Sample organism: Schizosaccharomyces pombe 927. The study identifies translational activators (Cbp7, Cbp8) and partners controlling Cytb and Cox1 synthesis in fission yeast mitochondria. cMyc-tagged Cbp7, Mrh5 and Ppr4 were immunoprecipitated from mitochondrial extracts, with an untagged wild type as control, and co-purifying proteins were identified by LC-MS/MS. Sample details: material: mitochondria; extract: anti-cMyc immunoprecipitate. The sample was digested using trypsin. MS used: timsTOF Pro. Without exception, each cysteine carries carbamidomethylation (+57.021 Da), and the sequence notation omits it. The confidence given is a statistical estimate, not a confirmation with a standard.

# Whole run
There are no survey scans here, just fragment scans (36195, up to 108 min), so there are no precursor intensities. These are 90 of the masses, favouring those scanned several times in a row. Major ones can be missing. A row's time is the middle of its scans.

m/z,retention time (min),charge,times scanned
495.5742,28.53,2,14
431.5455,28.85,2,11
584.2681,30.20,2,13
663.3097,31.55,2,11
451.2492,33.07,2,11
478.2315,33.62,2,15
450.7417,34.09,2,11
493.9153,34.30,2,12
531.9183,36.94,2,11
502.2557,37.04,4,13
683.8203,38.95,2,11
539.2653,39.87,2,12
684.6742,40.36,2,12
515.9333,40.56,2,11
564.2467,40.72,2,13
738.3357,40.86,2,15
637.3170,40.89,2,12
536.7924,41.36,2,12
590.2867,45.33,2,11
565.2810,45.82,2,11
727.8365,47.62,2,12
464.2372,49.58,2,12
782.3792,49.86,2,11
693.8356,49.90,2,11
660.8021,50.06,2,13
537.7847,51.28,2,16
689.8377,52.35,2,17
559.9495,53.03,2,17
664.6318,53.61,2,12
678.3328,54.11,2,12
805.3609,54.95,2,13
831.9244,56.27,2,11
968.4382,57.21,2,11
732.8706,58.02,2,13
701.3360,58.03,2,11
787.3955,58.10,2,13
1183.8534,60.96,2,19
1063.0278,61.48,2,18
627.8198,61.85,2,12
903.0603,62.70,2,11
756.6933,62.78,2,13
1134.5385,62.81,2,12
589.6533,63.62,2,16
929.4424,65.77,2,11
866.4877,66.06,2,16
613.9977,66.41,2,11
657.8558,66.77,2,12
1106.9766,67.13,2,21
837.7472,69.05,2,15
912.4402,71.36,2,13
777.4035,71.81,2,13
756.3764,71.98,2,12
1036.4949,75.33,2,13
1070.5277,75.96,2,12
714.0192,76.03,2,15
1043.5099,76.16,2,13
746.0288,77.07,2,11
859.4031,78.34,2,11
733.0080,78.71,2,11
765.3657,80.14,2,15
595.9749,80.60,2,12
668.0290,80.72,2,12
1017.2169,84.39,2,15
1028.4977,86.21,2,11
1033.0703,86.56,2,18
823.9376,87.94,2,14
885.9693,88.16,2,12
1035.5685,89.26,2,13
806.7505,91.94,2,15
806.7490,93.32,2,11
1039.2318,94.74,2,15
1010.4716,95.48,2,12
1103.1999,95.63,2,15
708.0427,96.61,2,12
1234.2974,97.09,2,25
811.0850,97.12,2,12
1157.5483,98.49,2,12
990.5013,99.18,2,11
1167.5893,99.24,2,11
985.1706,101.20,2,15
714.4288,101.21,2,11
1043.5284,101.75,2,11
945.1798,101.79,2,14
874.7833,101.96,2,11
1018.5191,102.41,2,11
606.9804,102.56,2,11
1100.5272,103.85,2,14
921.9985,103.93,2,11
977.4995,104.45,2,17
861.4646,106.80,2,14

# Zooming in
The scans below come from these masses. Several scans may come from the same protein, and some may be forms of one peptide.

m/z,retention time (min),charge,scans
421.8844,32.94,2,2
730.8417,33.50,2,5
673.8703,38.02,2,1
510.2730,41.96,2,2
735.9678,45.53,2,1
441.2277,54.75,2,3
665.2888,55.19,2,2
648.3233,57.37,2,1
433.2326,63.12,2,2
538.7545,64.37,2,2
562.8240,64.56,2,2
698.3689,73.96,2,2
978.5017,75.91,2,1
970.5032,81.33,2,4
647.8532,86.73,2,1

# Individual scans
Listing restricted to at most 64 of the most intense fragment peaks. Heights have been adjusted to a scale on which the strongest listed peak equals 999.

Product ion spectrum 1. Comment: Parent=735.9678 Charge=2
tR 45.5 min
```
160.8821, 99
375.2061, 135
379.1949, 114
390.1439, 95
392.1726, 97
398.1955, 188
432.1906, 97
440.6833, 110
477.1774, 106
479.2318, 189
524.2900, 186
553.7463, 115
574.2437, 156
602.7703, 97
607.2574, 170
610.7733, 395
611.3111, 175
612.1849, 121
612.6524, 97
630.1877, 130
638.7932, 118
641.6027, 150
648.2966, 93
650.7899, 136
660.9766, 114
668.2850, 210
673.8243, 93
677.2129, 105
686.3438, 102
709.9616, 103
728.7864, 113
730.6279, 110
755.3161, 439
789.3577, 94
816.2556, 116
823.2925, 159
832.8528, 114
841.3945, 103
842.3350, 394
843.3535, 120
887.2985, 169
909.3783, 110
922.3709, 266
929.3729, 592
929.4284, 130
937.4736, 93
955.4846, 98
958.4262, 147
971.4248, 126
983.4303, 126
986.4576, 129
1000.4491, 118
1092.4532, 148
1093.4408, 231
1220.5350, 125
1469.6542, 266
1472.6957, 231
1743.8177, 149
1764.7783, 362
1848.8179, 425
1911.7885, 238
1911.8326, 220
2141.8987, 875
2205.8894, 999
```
Likeliest peptide: TAAFIIPLIIAISK (low, 60%)
Source protein: Pre-mRNA-splicing ATP-dependent RNA helicase prp28 (prp28, Q9Y7T7), if the peptide is right
Ion assignments: no ion series assigned

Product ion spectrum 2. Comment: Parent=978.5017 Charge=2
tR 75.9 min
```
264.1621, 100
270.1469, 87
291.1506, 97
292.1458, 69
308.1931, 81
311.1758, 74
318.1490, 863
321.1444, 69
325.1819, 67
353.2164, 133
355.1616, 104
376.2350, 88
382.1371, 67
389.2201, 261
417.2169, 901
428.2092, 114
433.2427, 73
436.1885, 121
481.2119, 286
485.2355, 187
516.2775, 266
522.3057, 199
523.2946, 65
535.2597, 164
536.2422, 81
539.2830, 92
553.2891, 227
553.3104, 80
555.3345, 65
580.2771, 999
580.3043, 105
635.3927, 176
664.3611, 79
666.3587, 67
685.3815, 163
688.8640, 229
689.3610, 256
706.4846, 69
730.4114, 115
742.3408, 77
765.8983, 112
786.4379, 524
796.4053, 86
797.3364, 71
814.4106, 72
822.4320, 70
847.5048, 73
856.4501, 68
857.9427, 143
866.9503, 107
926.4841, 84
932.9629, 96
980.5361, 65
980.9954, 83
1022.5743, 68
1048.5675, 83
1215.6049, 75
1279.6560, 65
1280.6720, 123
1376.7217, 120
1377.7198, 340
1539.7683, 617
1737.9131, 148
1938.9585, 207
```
Likeliest peptide: M[Oxidation]AVVYPQESTQAIFLSR (high, 99%)
Source protein: mRNA 3'-end-processing protein rna14 (rna14, O14233)
Ion assignments: [(580.28, "b5"), (417.22, "b4"), (318.15, "b3"), (1539.77, "y13"), (389.22, "a4"), (689.36, "y12++ isotope"), (688.86, "y12++"), (522.31, "y4"), (635.39, "y5"), (1737.91, "y15"), (353.22, "b4-CH4SO"), (1376.72, "y12"), (355.16, "int(PQE)"), (433.24, "int(AVVY)"), (1022.57, "y9"), (1279.66, "y11")]

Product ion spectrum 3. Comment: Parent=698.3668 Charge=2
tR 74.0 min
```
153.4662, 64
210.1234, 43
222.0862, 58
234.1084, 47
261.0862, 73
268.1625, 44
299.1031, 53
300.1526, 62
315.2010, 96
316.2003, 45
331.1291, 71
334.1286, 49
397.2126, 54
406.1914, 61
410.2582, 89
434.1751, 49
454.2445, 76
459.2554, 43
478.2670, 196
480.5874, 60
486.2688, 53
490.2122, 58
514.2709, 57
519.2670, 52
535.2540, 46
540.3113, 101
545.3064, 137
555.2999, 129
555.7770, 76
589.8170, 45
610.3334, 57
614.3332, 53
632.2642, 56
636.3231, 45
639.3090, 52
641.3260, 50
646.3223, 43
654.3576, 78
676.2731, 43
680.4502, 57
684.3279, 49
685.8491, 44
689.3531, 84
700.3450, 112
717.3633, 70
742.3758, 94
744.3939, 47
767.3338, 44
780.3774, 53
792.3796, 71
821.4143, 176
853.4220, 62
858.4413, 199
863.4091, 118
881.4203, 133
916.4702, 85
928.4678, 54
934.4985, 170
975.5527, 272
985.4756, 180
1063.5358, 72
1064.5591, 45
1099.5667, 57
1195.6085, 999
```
Likeliest peptide: VTPLGWTYYPAK (high, 99%)
Source protein: Survival factor 2 (svf2, Q9HGN8)
Ion assignments: [(1195.61, "y10"), (478.27, "y4"), (985.48, "y8"), (315.20, "y3"), (742.38, "y6"), (654.36, "b6"), (454.24, "int(PLGW)"), (641.33, "y5"), (268.16, "int(PLG)")]
Looks chimeric with: MEAEIFELEQR (2+), giving y4 545.31, y6 821.41, y7 934.50, y8 1063.54

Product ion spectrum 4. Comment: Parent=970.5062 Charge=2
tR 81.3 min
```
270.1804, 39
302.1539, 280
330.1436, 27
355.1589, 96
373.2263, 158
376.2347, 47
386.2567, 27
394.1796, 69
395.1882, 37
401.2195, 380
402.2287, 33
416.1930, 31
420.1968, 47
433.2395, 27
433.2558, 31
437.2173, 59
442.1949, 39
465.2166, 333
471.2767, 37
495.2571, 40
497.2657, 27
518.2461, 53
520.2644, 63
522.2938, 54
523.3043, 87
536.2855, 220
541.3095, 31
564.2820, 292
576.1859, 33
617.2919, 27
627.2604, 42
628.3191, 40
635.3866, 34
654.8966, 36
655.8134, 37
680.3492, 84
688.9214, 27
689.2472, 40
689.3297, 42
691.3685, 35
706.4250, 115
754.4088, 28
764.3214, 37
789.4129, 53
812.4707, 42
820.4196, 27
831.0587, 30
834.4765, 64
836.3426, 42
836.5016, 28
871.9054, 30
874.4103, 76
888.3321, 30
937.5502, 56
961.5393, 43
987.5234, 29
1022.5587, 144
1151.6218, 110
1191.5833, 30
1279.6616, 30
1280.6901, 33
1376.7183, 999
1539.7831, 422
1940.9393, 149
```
Against scan 2, the neutral mass is about 15.99 Da lighter. Recurring here: that scan's y4, y5, y9, y11, y12 and y13. Shifted by that mass: scan 2's b3 to 302.15, b4 to 401.22, b5 to 564.28.
Likeliest peptide: MAVVYPQESTQAIFLSR (high, 99%)
Source protein: mRNA 3'-end-processing protein rna14 (rna14, O14233)
Ion assignments: [(1376.72, "y12"), (1539.78, "y13"), (401.22, "b4"), (564.28, "b5"), (302.15, "b3"), (536.29, "a5"), (373.23, "a4"), (1022.56, "y9"), (706.43, "y6"), (1151.62, "y10"), (355.16, "int(PQE)"), (680.35, "y12-NH3++"), (834.48, "y7"), (522.29, "y4"), (270.18, "int(AVV)"), (442.19, "int(PQES)"), (635.39, "y5"), (1279.66, "y11")]

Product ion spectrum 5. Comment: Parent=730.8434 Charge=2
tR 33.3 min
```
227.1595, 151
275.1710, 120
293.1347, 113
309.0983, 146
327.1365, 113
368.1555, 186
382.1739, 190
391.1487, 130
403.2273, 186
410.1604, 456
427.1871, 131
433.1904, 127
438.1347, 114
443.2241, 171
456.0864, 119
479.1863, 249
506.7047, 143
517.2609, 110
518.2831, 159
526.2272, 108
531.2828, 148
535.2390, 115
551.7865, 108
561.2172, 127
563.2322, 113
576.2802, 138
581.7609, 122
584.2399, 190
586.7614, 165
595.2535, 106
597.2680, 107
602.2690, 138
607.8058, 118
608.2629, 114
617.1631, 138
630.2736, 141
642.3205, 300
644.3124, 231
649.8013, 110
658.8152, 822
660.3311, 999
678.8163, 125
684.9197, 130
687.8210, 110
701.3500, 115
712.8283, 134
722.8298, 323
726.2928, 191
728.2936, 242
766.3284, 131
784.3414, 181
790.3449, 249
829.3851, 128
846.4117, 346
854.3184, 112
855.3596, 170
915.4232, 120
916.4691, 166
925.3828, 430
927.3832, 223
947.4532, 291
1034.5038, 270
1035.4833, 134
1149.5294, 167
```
Likeliest peptide: SGPANSTWEQQQK (high, 99%)
Source protein: mRNA 3'-end-processing protein rna14 (rna14, O14233)
Ion assignments: [(660.33, "y5"), (658.82, "y11++"), (410.16, "b5-NH3"), (846.41, "y6"), (642.32, "y5-H2O"), (947.45, "y7"), (1034.50, "y8"), (403.23, "y3"), (784.34, "b8-NH3"), (531.28, "y4"), (427.19, "b5"), (829.39, "y6-NH3"), (678.82, "y12-NH3++"), (275.17, "y2"), (649.80, "y11-H2O++"), (597.27, "b7-H2O")]

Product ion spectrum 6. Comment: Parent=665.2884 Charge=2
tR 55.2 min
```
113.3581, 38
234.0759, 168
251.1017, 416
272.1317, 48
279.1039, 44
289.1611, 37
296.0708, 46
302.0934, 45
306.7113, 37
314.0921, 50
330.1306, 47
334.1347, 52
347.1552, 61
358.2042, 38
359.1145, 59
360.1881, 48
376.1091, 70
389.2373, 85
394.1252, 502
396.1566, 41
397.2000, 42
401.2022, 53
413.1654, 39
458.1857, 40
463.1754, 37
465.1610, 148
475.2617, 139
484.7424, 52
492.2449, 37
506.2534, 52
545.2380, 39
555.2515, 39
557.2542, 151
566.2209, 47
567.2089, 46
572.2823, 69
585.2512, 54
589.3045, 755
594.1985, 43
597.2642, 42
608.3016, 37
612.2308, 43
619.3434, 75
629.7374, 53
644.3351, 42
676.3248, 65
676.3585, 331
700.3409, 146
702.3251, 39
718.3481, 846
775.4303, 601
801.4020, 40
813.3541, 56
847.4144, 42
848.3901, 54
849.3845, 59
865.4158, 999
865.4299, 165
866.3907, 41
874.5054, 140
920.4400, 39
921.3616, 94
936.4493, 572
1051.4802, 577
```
Likeliest peptide: DYDAFENSVNR (high, 99%)
Source protein: mRNA 3'-end-processing protein rna14 (rna14, O14233)
Ion assignments: [(865.42, "y7"), (718.35, "y6"), (589.30, "y5"), (1051.48, "y9"), (936.45, "y8"), (394.13, "b3"), (251.10, "a2"), (465.16, "b4"), (700.34, "y6-H2O"), (475.26, "y4"), (376.11, "b3-H2O"), (572.28, "y5-NH3"), (848.39, "y7-NH3"), (272.13, "y2-NH3"), (612.23, "b5"), (289.16, "y2")]

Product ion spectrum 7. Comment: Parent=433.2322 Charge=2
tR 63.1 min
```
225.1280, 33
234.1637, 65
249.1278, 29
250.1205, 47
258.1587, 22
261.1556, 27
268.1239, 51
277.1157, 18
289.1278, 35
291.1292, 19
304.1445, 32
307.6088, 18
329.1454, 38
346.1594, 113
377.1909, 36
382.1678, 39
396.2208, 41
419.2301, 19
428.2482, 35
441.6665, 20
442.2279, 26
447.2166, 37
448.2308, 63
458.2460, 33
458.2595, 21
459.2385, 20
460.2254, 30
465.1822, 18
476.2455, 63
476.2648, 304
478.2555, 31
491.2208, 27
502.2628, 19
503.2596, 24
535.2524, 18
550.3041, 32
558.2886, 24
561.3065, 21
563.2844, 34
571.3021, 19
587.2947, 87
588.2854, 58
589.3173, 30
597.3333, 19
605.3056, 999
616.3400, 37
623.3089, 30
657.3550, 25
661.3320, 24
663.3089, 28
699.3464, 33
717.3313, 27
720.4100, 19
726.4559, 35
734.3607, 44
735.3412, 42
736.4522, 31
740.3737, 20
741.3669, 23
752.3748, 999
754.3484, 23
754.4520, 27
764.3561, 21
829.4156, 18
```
Likeliest peptide: IFELGMR (fairly high, 90%)
Source protein: mRNA 3'-end-processing protein rna14 (rna14, O14233)
Ion assignments: [(605.31, "y5"), (752.37, "y6"), (476.26, "y4"), (346.16, "y3-NH3"), (587.29, "y5-H2O"), (588.29, "y5-NH3"), (734.36, "y6-H2O"), (735.34, "y6-NH3"), (289.13, "y2-NH3"), (261.16, "b2"), (459.24, "y4-NH3"), (277.12, "int(FE)")]

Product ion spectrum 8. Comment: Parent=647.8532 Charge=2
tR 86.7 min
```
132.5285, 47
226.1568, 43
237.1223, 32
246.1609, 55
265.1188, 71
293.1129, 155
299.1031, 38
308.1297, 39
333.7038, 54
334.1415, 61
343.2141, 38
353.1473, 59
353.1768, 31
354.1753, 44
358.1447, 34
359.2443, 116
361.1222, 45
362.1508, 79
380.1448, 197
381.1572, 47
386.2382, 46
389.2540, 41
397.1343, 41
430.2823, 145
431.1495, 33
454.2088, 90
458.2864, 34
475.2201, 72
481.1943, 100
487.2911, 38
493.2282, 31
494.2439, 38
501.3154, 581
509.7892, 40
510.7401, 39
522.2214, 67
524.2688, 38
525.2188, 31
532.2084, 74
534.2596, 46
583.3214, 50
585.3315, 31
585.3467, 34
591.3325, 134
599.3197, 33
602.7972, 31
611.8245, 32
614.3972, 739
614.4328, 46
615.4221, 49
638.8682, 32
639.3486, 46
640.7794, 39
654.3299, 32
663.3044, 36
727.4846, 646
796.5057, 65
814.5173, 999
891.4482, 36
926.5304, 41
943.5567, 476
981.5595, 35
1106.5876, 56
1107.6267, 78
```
Likeliest peptide: STYESLIAALAR (high, 99%)
Source protein: mRNA 3'-end-processing protein rna14 (rna14, O14233)
Ion assignments: [(814.52, "y8"), (614.40, "y6"), (727.48, "y7"), (501.32, "y5"), (943.56, "y9"), (380.14, "int(YES)"), (293.11, "int(YE)"), (430.28, "y4"), (359.24, "y3"), (481.19, "b4"), (265.12, "int(TY)"), (796.51, "y8-H2O"), (334.14, "b3-H2O"), (246.16, "y2"), (639.35, "prec-NH3++"), (926.53, "y9-NH3"), (663.30, "b6-H2O"), (237.12, "int(TY-CO)"), (493.23, "int(YESL)")]

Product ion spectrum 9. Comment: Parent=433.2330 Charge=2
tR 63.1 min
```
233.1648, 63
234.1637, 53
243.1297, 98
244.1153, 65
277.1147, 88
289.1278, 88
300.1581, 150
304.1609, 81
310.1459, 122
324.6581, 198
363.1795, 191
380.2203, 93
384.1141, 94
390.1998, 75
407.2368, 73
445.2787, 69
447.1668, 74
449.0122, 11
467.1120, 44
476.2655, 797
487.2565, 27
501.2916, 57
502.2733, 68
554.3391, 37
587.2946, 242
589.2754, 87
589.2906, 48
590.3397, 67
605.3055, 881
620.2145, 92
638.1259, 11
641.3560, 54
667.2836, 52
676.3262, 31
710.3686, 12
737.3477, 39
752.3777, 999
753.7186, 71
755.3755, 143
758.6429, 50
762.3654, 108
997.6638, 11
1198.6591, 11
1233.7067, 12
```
The same precursor as scan 7 and at about the same time. The peaks in common include scan 7's y4, y5 and y6.
Likeliest peptide: IFELGMR (high, 99%)
Source protein: mRNA 3'-end-processing protein rna14 (rna14, O14233)
Ion assignments: [(752.38, "y6"), (605.31, "y5"), (476.27, "y4"), (587.29, "y5-H2O"), (363.18, "y3"), (289.13, "y2-NH3"), (390.20, "b3"), (233.16, "a2")]

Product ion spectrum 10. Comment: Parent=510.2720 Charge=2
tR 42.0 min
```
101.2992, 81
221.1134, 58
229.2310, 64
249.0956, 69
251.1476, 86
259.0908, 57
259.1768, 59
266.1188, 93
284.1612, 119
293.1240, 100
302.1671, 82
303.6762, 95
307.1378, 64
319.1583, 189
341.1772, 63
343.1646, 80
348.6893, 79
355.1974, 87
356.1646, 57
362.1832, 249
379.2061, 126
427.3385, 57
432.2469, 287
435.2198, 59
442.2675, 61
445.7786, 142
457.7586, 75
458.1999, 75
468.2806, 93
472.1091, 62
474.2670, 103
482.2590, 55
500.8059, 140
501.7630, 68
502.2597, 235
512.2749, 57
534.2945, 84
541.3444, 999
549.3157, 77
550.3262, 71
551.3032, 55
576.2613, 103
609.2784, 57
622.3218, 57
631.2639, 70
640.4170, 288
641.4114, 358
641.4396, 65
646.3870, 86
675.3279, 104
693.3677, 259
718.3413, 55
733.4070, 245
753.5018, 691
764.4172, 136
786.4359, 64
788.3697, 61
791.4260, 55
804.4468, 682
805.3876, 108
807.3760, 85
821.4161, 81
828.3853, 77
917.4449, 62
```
Likeliest peptide: SQASLTLDGK (high, 99%)
Source protein: Survival factor 2 (svf2, Q9HGN8)
Ion assignments: [(804.45, "y8"), (432.25, "y4"), (733.41, "y7"), (319.16, "y3"), (646.39, "y6"), (457.76, "y9-H2O++"), (501.76, "prec-NH3++"), (786.44, "y8-H2O")]
Looks chimeric with: QHLVPAVVR (2+), giving b3 379.21, y5 541.34, y6 640.42, y7 753.50

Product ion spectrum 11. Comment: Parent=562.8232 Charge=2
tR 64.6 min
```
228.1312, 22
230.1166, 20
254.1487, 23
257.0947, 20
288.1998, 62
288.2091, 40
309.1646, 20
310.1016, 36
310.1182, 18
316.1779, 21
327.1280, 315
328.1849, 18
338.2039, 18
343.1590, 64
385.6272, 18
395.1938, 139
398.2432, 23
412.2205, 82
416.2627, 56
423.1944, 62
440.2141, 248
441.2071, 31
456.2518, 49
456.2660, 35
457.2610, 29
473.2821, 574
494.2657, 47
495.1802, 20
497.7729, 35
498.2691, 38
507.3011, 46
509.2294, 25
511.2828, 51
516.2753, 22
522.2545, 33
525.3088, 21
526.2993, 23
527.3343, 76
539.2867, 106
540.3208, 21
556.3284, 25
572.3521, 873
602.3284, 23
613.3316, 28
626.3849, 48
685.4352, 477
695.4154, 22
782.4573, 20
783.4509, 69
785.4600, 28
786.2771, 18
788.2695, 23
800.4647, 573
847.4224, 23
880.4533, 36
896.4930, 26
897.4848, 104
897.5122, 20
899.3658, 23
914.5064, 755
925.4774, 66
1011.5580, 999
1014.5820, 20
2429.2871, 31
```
Likeliest peptide: LPNDLVGQLR (high, 99%)
Source protein: mRNA 3'-end-processing protein rna14 (rna14, O14233)
Ion assignments: [(1011.56, "y9"), (572.35, "y5"), (914.51, "y8"), (473.28, "y4"), (800.46, "y7"), (685.44, "y6"), (327.13, "int(PND)"), (440.21, "b4"), (539.29, "int(PNDLV)"), (897.48, "y8-NH3"), (412.22, "a4"), (343.16, "int(NDL)"), (288.20, "y2"), (416.26, "y3"), (456.25, "y4-NH3"), (497.77, "y9-NH3++"), (896.49, "y8-H2O"), (398.24, "int(LVGQ)"), (782.46, "y7-H2O"), (328.18, "int(DLV)")]

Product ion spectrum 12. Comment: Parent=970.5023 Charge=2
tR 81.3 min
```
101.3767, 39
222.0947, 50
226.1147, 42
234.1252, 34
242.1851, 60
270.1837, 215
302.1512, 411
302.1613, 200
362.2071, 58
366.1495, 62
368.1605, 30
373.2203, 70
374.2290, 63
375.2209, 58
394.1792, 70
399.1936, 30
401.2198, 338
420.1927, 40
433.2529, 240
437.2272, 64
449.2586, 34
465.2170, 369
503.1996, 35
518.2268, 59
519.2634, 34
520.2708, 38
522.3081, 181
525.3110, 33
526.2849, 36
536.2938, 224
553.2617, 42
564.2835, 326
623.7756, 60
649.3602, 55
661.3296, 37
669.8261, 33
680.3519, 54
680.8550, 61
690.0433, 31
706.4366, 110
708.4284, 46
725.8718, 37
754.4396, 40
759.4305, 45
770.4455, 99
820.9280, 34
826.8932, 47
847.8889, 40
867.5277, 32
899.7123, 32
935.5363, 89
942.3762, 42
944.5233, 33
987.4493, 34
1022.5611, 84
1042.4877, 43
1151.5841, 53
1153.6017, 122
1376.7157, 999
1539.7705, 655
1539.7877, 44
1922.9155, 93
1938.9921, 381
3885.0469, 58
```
The same precursor as scan 4 and at about the same time. The peaks in common include that scan's b3, b4, b5, y6, y9, y12 and y13.
Likeliest peptide: MAVVYPQESTQAIFLSR (high, 99%)
Source protein: mRNA 3'-end-processing protein rna14 (rna14, O14233)
Ion assignments: [(1376.72, "y12"), (302.15, "b3"), (401.22, "b4"), (564.28, "b5"), (522.31, "y4"), (706.44, "y6"), (935.54, "y8"), (1022.56, "y9"), (680.86, "y12-NH3++ isotope"), (518.23, "int(YPQE)"), (362.21, "int(VVY)"), (680.35, "y12-NH3++"), (1151.58, "y10"), (1539.79, "y13"), (661.33, "b6"), (987.45, "b9-H2O")]

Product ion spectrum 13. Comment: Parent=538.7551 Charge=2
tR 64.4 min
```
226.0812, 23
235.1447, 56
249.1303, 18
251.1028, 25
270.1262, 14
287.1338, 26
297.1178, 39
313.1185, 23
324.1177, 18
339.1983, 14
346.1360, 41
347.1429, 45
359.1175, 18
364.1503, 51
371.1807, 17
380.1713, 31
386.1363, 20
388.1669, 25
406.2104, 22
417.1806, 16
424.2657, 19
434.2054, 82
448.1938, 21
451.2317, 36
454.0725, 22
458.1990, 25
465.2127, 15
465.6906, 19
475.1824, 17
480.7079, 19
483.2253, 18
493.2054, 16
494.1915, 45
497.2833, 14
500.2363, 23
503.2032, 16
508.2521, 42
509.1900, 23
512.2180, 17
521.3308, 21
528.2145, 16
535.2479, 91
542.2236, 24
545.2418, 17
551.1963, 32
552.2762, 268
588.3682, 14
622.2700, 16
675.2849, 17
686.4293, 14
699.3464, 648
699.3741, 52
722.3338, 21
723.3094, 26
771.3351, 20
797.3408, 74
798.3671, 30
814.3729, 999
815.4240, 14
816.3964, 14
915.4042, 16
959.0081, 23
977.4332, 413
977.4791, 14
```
Likeliest peptide: VYDFTFER (high, 99%)
Source protein: mRNA 3'-end-processing protein rna14 (rna14, O14233)
Ion assignments: [(814.37, "y6"), (699.35, "y5"), (977.43, "y7"), (552.28, "y4"), (535.25, "y4-NH3"), (434.21, "y3-NH3"), (797.34, "y6-NH3"), (235.14, "a2"), (364.15, "int(DFT)"), (451.23, "y3"), (287.13, "y2-NH3"), (480.71, "y7-NH3++")]

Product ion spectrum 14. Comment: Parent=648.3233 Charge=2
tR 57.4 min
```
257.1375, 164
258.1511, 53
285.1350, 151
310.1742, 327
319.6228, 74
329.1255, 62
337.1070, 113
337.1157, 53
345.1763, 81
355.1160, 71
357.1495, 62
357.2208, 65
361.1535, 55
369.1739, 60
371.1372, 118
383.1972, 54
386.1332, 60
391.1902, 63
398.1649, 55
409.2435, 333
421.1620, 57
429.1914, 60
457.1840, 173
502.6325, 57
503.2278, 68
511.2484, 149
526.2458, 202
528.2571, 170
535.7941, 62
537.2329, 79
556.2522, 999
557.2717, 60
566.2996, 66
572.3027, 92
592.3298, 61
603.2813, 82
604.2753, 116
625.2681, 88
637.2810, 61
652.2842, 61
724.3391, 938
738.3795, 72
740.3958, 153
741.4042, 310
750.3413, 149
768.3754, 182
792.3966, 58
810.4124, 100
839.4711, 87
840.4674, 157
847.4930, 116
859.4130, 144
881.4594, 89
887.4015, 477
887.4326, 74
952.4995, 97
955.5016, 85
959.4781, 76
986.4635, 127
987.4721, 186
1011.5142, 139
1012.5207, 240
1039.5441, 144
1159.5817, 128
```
Likeliest peptide: HFGDVPAYVYK (high, 99%)
Source protein: mRNA 3'-end-processing protein rna14 (rna14, O14233)
Ion assignments: [(556.25, "b5"), (724.34, "b7"), (887.40, "b8"), (409.24, "y3"), (310.17, "y2"), (457.18, "b4"), (528.26, "a5"), (257.14, "a2"), (740.40, "y6"), (285.14, "b2"), (859.41, "a8"), (1011.51, "y9"), (986.46, "b9"), (572.30, "y4"), (839.47, "y7"), (369.17, "int(GDVP)")]

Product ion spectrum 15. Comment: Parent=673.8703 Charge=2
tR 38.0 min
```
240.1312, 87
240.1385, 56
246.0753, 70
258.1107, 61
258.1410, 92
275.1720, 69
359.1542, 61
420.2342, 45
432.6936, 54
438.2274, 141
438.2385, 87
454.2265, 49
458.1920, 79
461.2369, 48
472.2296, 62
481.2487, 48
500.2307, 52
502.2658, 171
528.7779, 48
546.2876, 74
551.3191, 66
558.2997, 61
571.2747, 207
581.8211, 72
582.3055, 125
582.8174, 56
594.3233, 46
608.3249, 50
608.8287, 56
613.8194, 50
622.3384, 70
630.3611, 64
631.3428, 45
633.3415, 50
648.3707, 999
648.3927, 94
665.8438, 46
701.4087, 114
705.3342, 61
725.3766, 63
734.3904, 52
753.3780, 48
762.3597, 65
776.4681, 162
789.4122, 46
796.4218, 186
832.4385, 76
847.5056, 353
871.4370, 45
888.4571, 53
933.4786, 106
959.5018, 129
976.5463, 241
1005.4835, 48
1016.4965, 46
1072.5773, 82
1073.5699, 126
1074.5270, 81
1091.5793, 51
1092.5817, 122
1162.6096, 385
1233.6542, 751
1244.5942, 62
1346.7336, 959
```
Likeliest peptide: IAADEAKPIYQK (high, 99%)
Source protein: mRNA 3'-end-processing protein rna14 (rna14, O14233)
Ion assignments: [(648.37, "y5"), (1346.73, "prec"), (1233.65, "y11"), (1162.61, "y10"), (847.51, "y7"), (976.55, "y8"), (571.27, "b6"), (796.42, "b8"), (502.27, "int(PIYQ)"), (776.47, "y6"), (1073.57, "y9-H2O"), (258.14, "y2-NH3"), (438.24, "y3"), (1072.58, "b10"), (546.29, "y9++"), (275.17, "y2"), (551.32, "y4"), (258.11, "int(AAD)"), (608.83, "y11-H2O++ isotope"), (500.23, "b5"), (1091.58, "y9"), (608.32, "y11-H2O++"), (631.34, "y5-NH3")]

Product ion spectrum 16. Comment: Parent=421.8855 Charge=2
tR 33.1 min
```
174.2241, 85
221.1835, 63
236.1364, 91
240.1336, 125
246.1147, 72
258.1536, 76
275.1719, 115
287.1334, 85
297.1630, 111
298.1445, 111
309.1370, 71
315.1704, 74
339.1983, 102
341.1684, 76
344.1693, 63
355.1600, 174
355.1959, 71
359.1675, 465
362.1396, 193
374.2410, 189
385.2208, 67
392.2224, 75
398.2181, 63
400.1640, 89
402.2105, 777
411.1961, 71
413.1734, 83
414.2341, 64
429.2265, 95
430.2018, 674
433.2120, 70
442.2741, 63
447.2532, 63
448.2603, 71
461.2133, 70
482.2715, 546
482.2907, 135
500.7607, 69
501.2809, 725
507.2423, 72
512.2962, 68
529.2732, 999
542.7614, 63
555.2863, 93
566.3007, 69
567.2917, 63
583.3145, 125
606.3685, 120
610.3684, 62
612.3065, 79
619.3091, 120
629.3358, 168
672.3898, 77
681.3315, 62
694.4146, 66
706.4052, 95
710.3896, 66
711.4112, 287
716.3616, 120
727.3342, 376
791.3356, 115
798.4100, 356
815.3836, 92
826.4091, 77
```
Likeliest peptide: not identified

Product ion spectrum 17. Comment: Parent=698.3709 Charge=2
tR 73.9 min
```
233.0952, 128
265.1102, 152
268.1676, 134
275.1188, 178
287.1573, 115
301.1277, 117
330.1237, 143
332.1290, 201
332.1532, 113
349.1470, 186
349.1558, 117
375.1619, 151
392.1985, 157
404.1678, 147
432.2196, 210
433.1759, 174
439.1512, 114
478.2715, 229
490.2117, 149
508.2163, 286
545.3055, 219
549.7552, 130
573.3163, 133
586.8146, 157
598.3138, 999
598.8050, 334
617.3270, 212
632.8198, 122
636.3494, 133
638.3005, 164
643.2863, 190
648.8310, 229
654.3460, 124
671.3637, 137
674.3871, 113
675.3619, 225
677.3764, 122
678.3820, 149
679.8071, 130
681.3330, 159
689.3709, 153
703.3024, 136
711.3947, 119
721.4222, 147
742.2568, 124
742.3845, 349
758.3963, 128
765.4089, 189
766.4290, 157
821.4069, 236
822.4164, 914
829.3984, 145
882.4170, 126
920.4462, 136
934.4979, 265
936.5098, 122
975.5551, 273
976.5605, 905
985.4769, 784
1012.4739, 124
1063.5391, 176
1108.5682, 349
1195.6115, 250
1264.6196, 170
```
Same precursor as scan 3 and at about the same time. The peaks in common include that scan's y4, y6, y8 and y10.
Likeliest peptide: VTPLGWTYYPAK (fairly high, 90%)
Source protein: Survival factor 2 (svf2, Q9HGN8)
Ion assignments: [(598.31, "y10++"), (985.48, "y8"), (742.38, "y6"), (508.22, "int(GWTY)"), (1195.61, "y10"), (478.27, "y4"), (648.83, "y11++"), (1063.54, "b9-H2O"), (689.37, "prec-H2O++"), (268.17, "int(PLG)"), (636.35, "b6-H2O")]
Looks chimeric with: MEAEIFELEQR (2+), giving b3 332.13, y3 432.22, y4 545.31, y7 934.50

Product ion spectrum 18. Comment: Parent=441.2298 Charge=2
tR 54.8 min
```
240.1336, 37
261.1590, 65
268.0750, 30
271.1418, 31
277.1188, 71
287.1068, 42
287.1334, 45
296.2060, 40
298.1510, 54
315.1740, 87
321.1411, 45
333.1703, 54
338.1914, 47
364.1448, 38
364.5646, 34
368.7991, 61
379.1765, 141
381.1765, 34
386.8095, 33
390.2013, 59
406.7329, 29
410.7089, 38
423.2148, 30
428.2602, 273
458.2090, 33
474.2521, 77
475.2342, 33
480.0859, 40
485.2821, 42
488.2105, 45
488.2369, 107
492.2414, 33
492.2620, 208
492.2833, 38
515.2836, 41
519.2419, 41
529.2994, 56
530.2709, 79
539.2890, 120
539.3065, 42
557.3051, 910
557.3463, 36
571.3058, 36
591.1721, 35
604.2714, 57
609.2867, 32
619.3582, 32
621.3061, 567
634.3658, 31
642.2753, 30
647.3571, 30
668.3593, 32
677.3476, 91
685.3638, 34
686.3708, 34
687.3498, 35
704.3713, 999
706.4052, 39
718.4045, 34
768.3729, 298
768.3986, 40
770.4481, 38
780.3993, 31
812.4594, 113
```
Relative to scan 9, this peptide measures about 15.99 Da heavier. Shared peaks include that scan's b3. Moved by the same mass: that scan's y3 to 379.18, y4 to 492.26, y5 to 621.31, y6 to 768.37.
Likeliest peptide: IFELGM[Oxidation]R (high, 99%)
Source protein: mRNA 3'-end-processing protein rna14 (rna14, O14233)
Ion assignments: [(704.37, "y6-CH4SO"), (557.31, "y5-CH4SO"), (621.31, "y5"), (768.37, "y6"), (428.26, "y4-CH4SO"), (492.26, "y4"), (379.18, "y3"), (474.25, "y4-H2O"), (261.16, "b2"), (390.20, "b3"), (604.27, "y5-NH3"), (485.28, "b4-H2O"), (475.23, "y4-NH3")]

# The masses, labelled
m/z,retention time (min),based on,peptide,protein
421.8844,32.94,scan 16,unknown,-
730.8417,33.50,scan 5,SGPANSTWEQQQK,rna14
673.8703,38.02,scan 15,IAADEAKPIYQK,rna14
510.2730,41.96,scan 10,SQASLTLDGK,svf2
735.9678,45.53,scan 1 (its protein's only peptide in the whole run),TAAFIIPLIIAISK (uncertain),"prp28, if the peptide is right (rests on one peptide)"
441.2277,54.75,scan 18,IFELGM[Oxidation]R,rna14
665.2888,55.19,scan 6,DYDAFENSVNR,rna14
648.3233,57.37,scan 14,HFGDVPAYVYK,rna14
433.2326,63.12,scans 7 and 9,IFELGMR,rna14
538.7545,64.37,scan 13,VYDFTFER,rna14
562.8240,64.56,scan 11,LPNDLVGQLR,rna14
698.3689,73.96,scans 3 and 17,VTPLGWTYYPAK,svf2
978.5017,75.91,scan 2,M[Oxidation]AVVYPQESTQAIFLSR,rna14
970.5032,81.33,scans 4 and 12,MAVVYPQESTQAIFLSR,rna14
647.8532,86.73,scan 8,STYESLIAALAR,rna14

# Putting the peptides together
- Scans 2, 4, 5, 6, 7, 8, 9, 11, 12, 13, 14, 15 and 18: 9 peptides of mRNA 3'-end-processing protein rna14 (rna14, O14233). These scans cover residues 52-61, 193-205, 230-240, 273-280, 387-398, 497-514, 539-550 and 571-587 of its 733 residues.
- Scans 3, 10 and 17: 2 peptides of Survival factor 2 (svf2, Q9HGN8). These scans cover residues 61-72 and 225-234 of its 353 residues.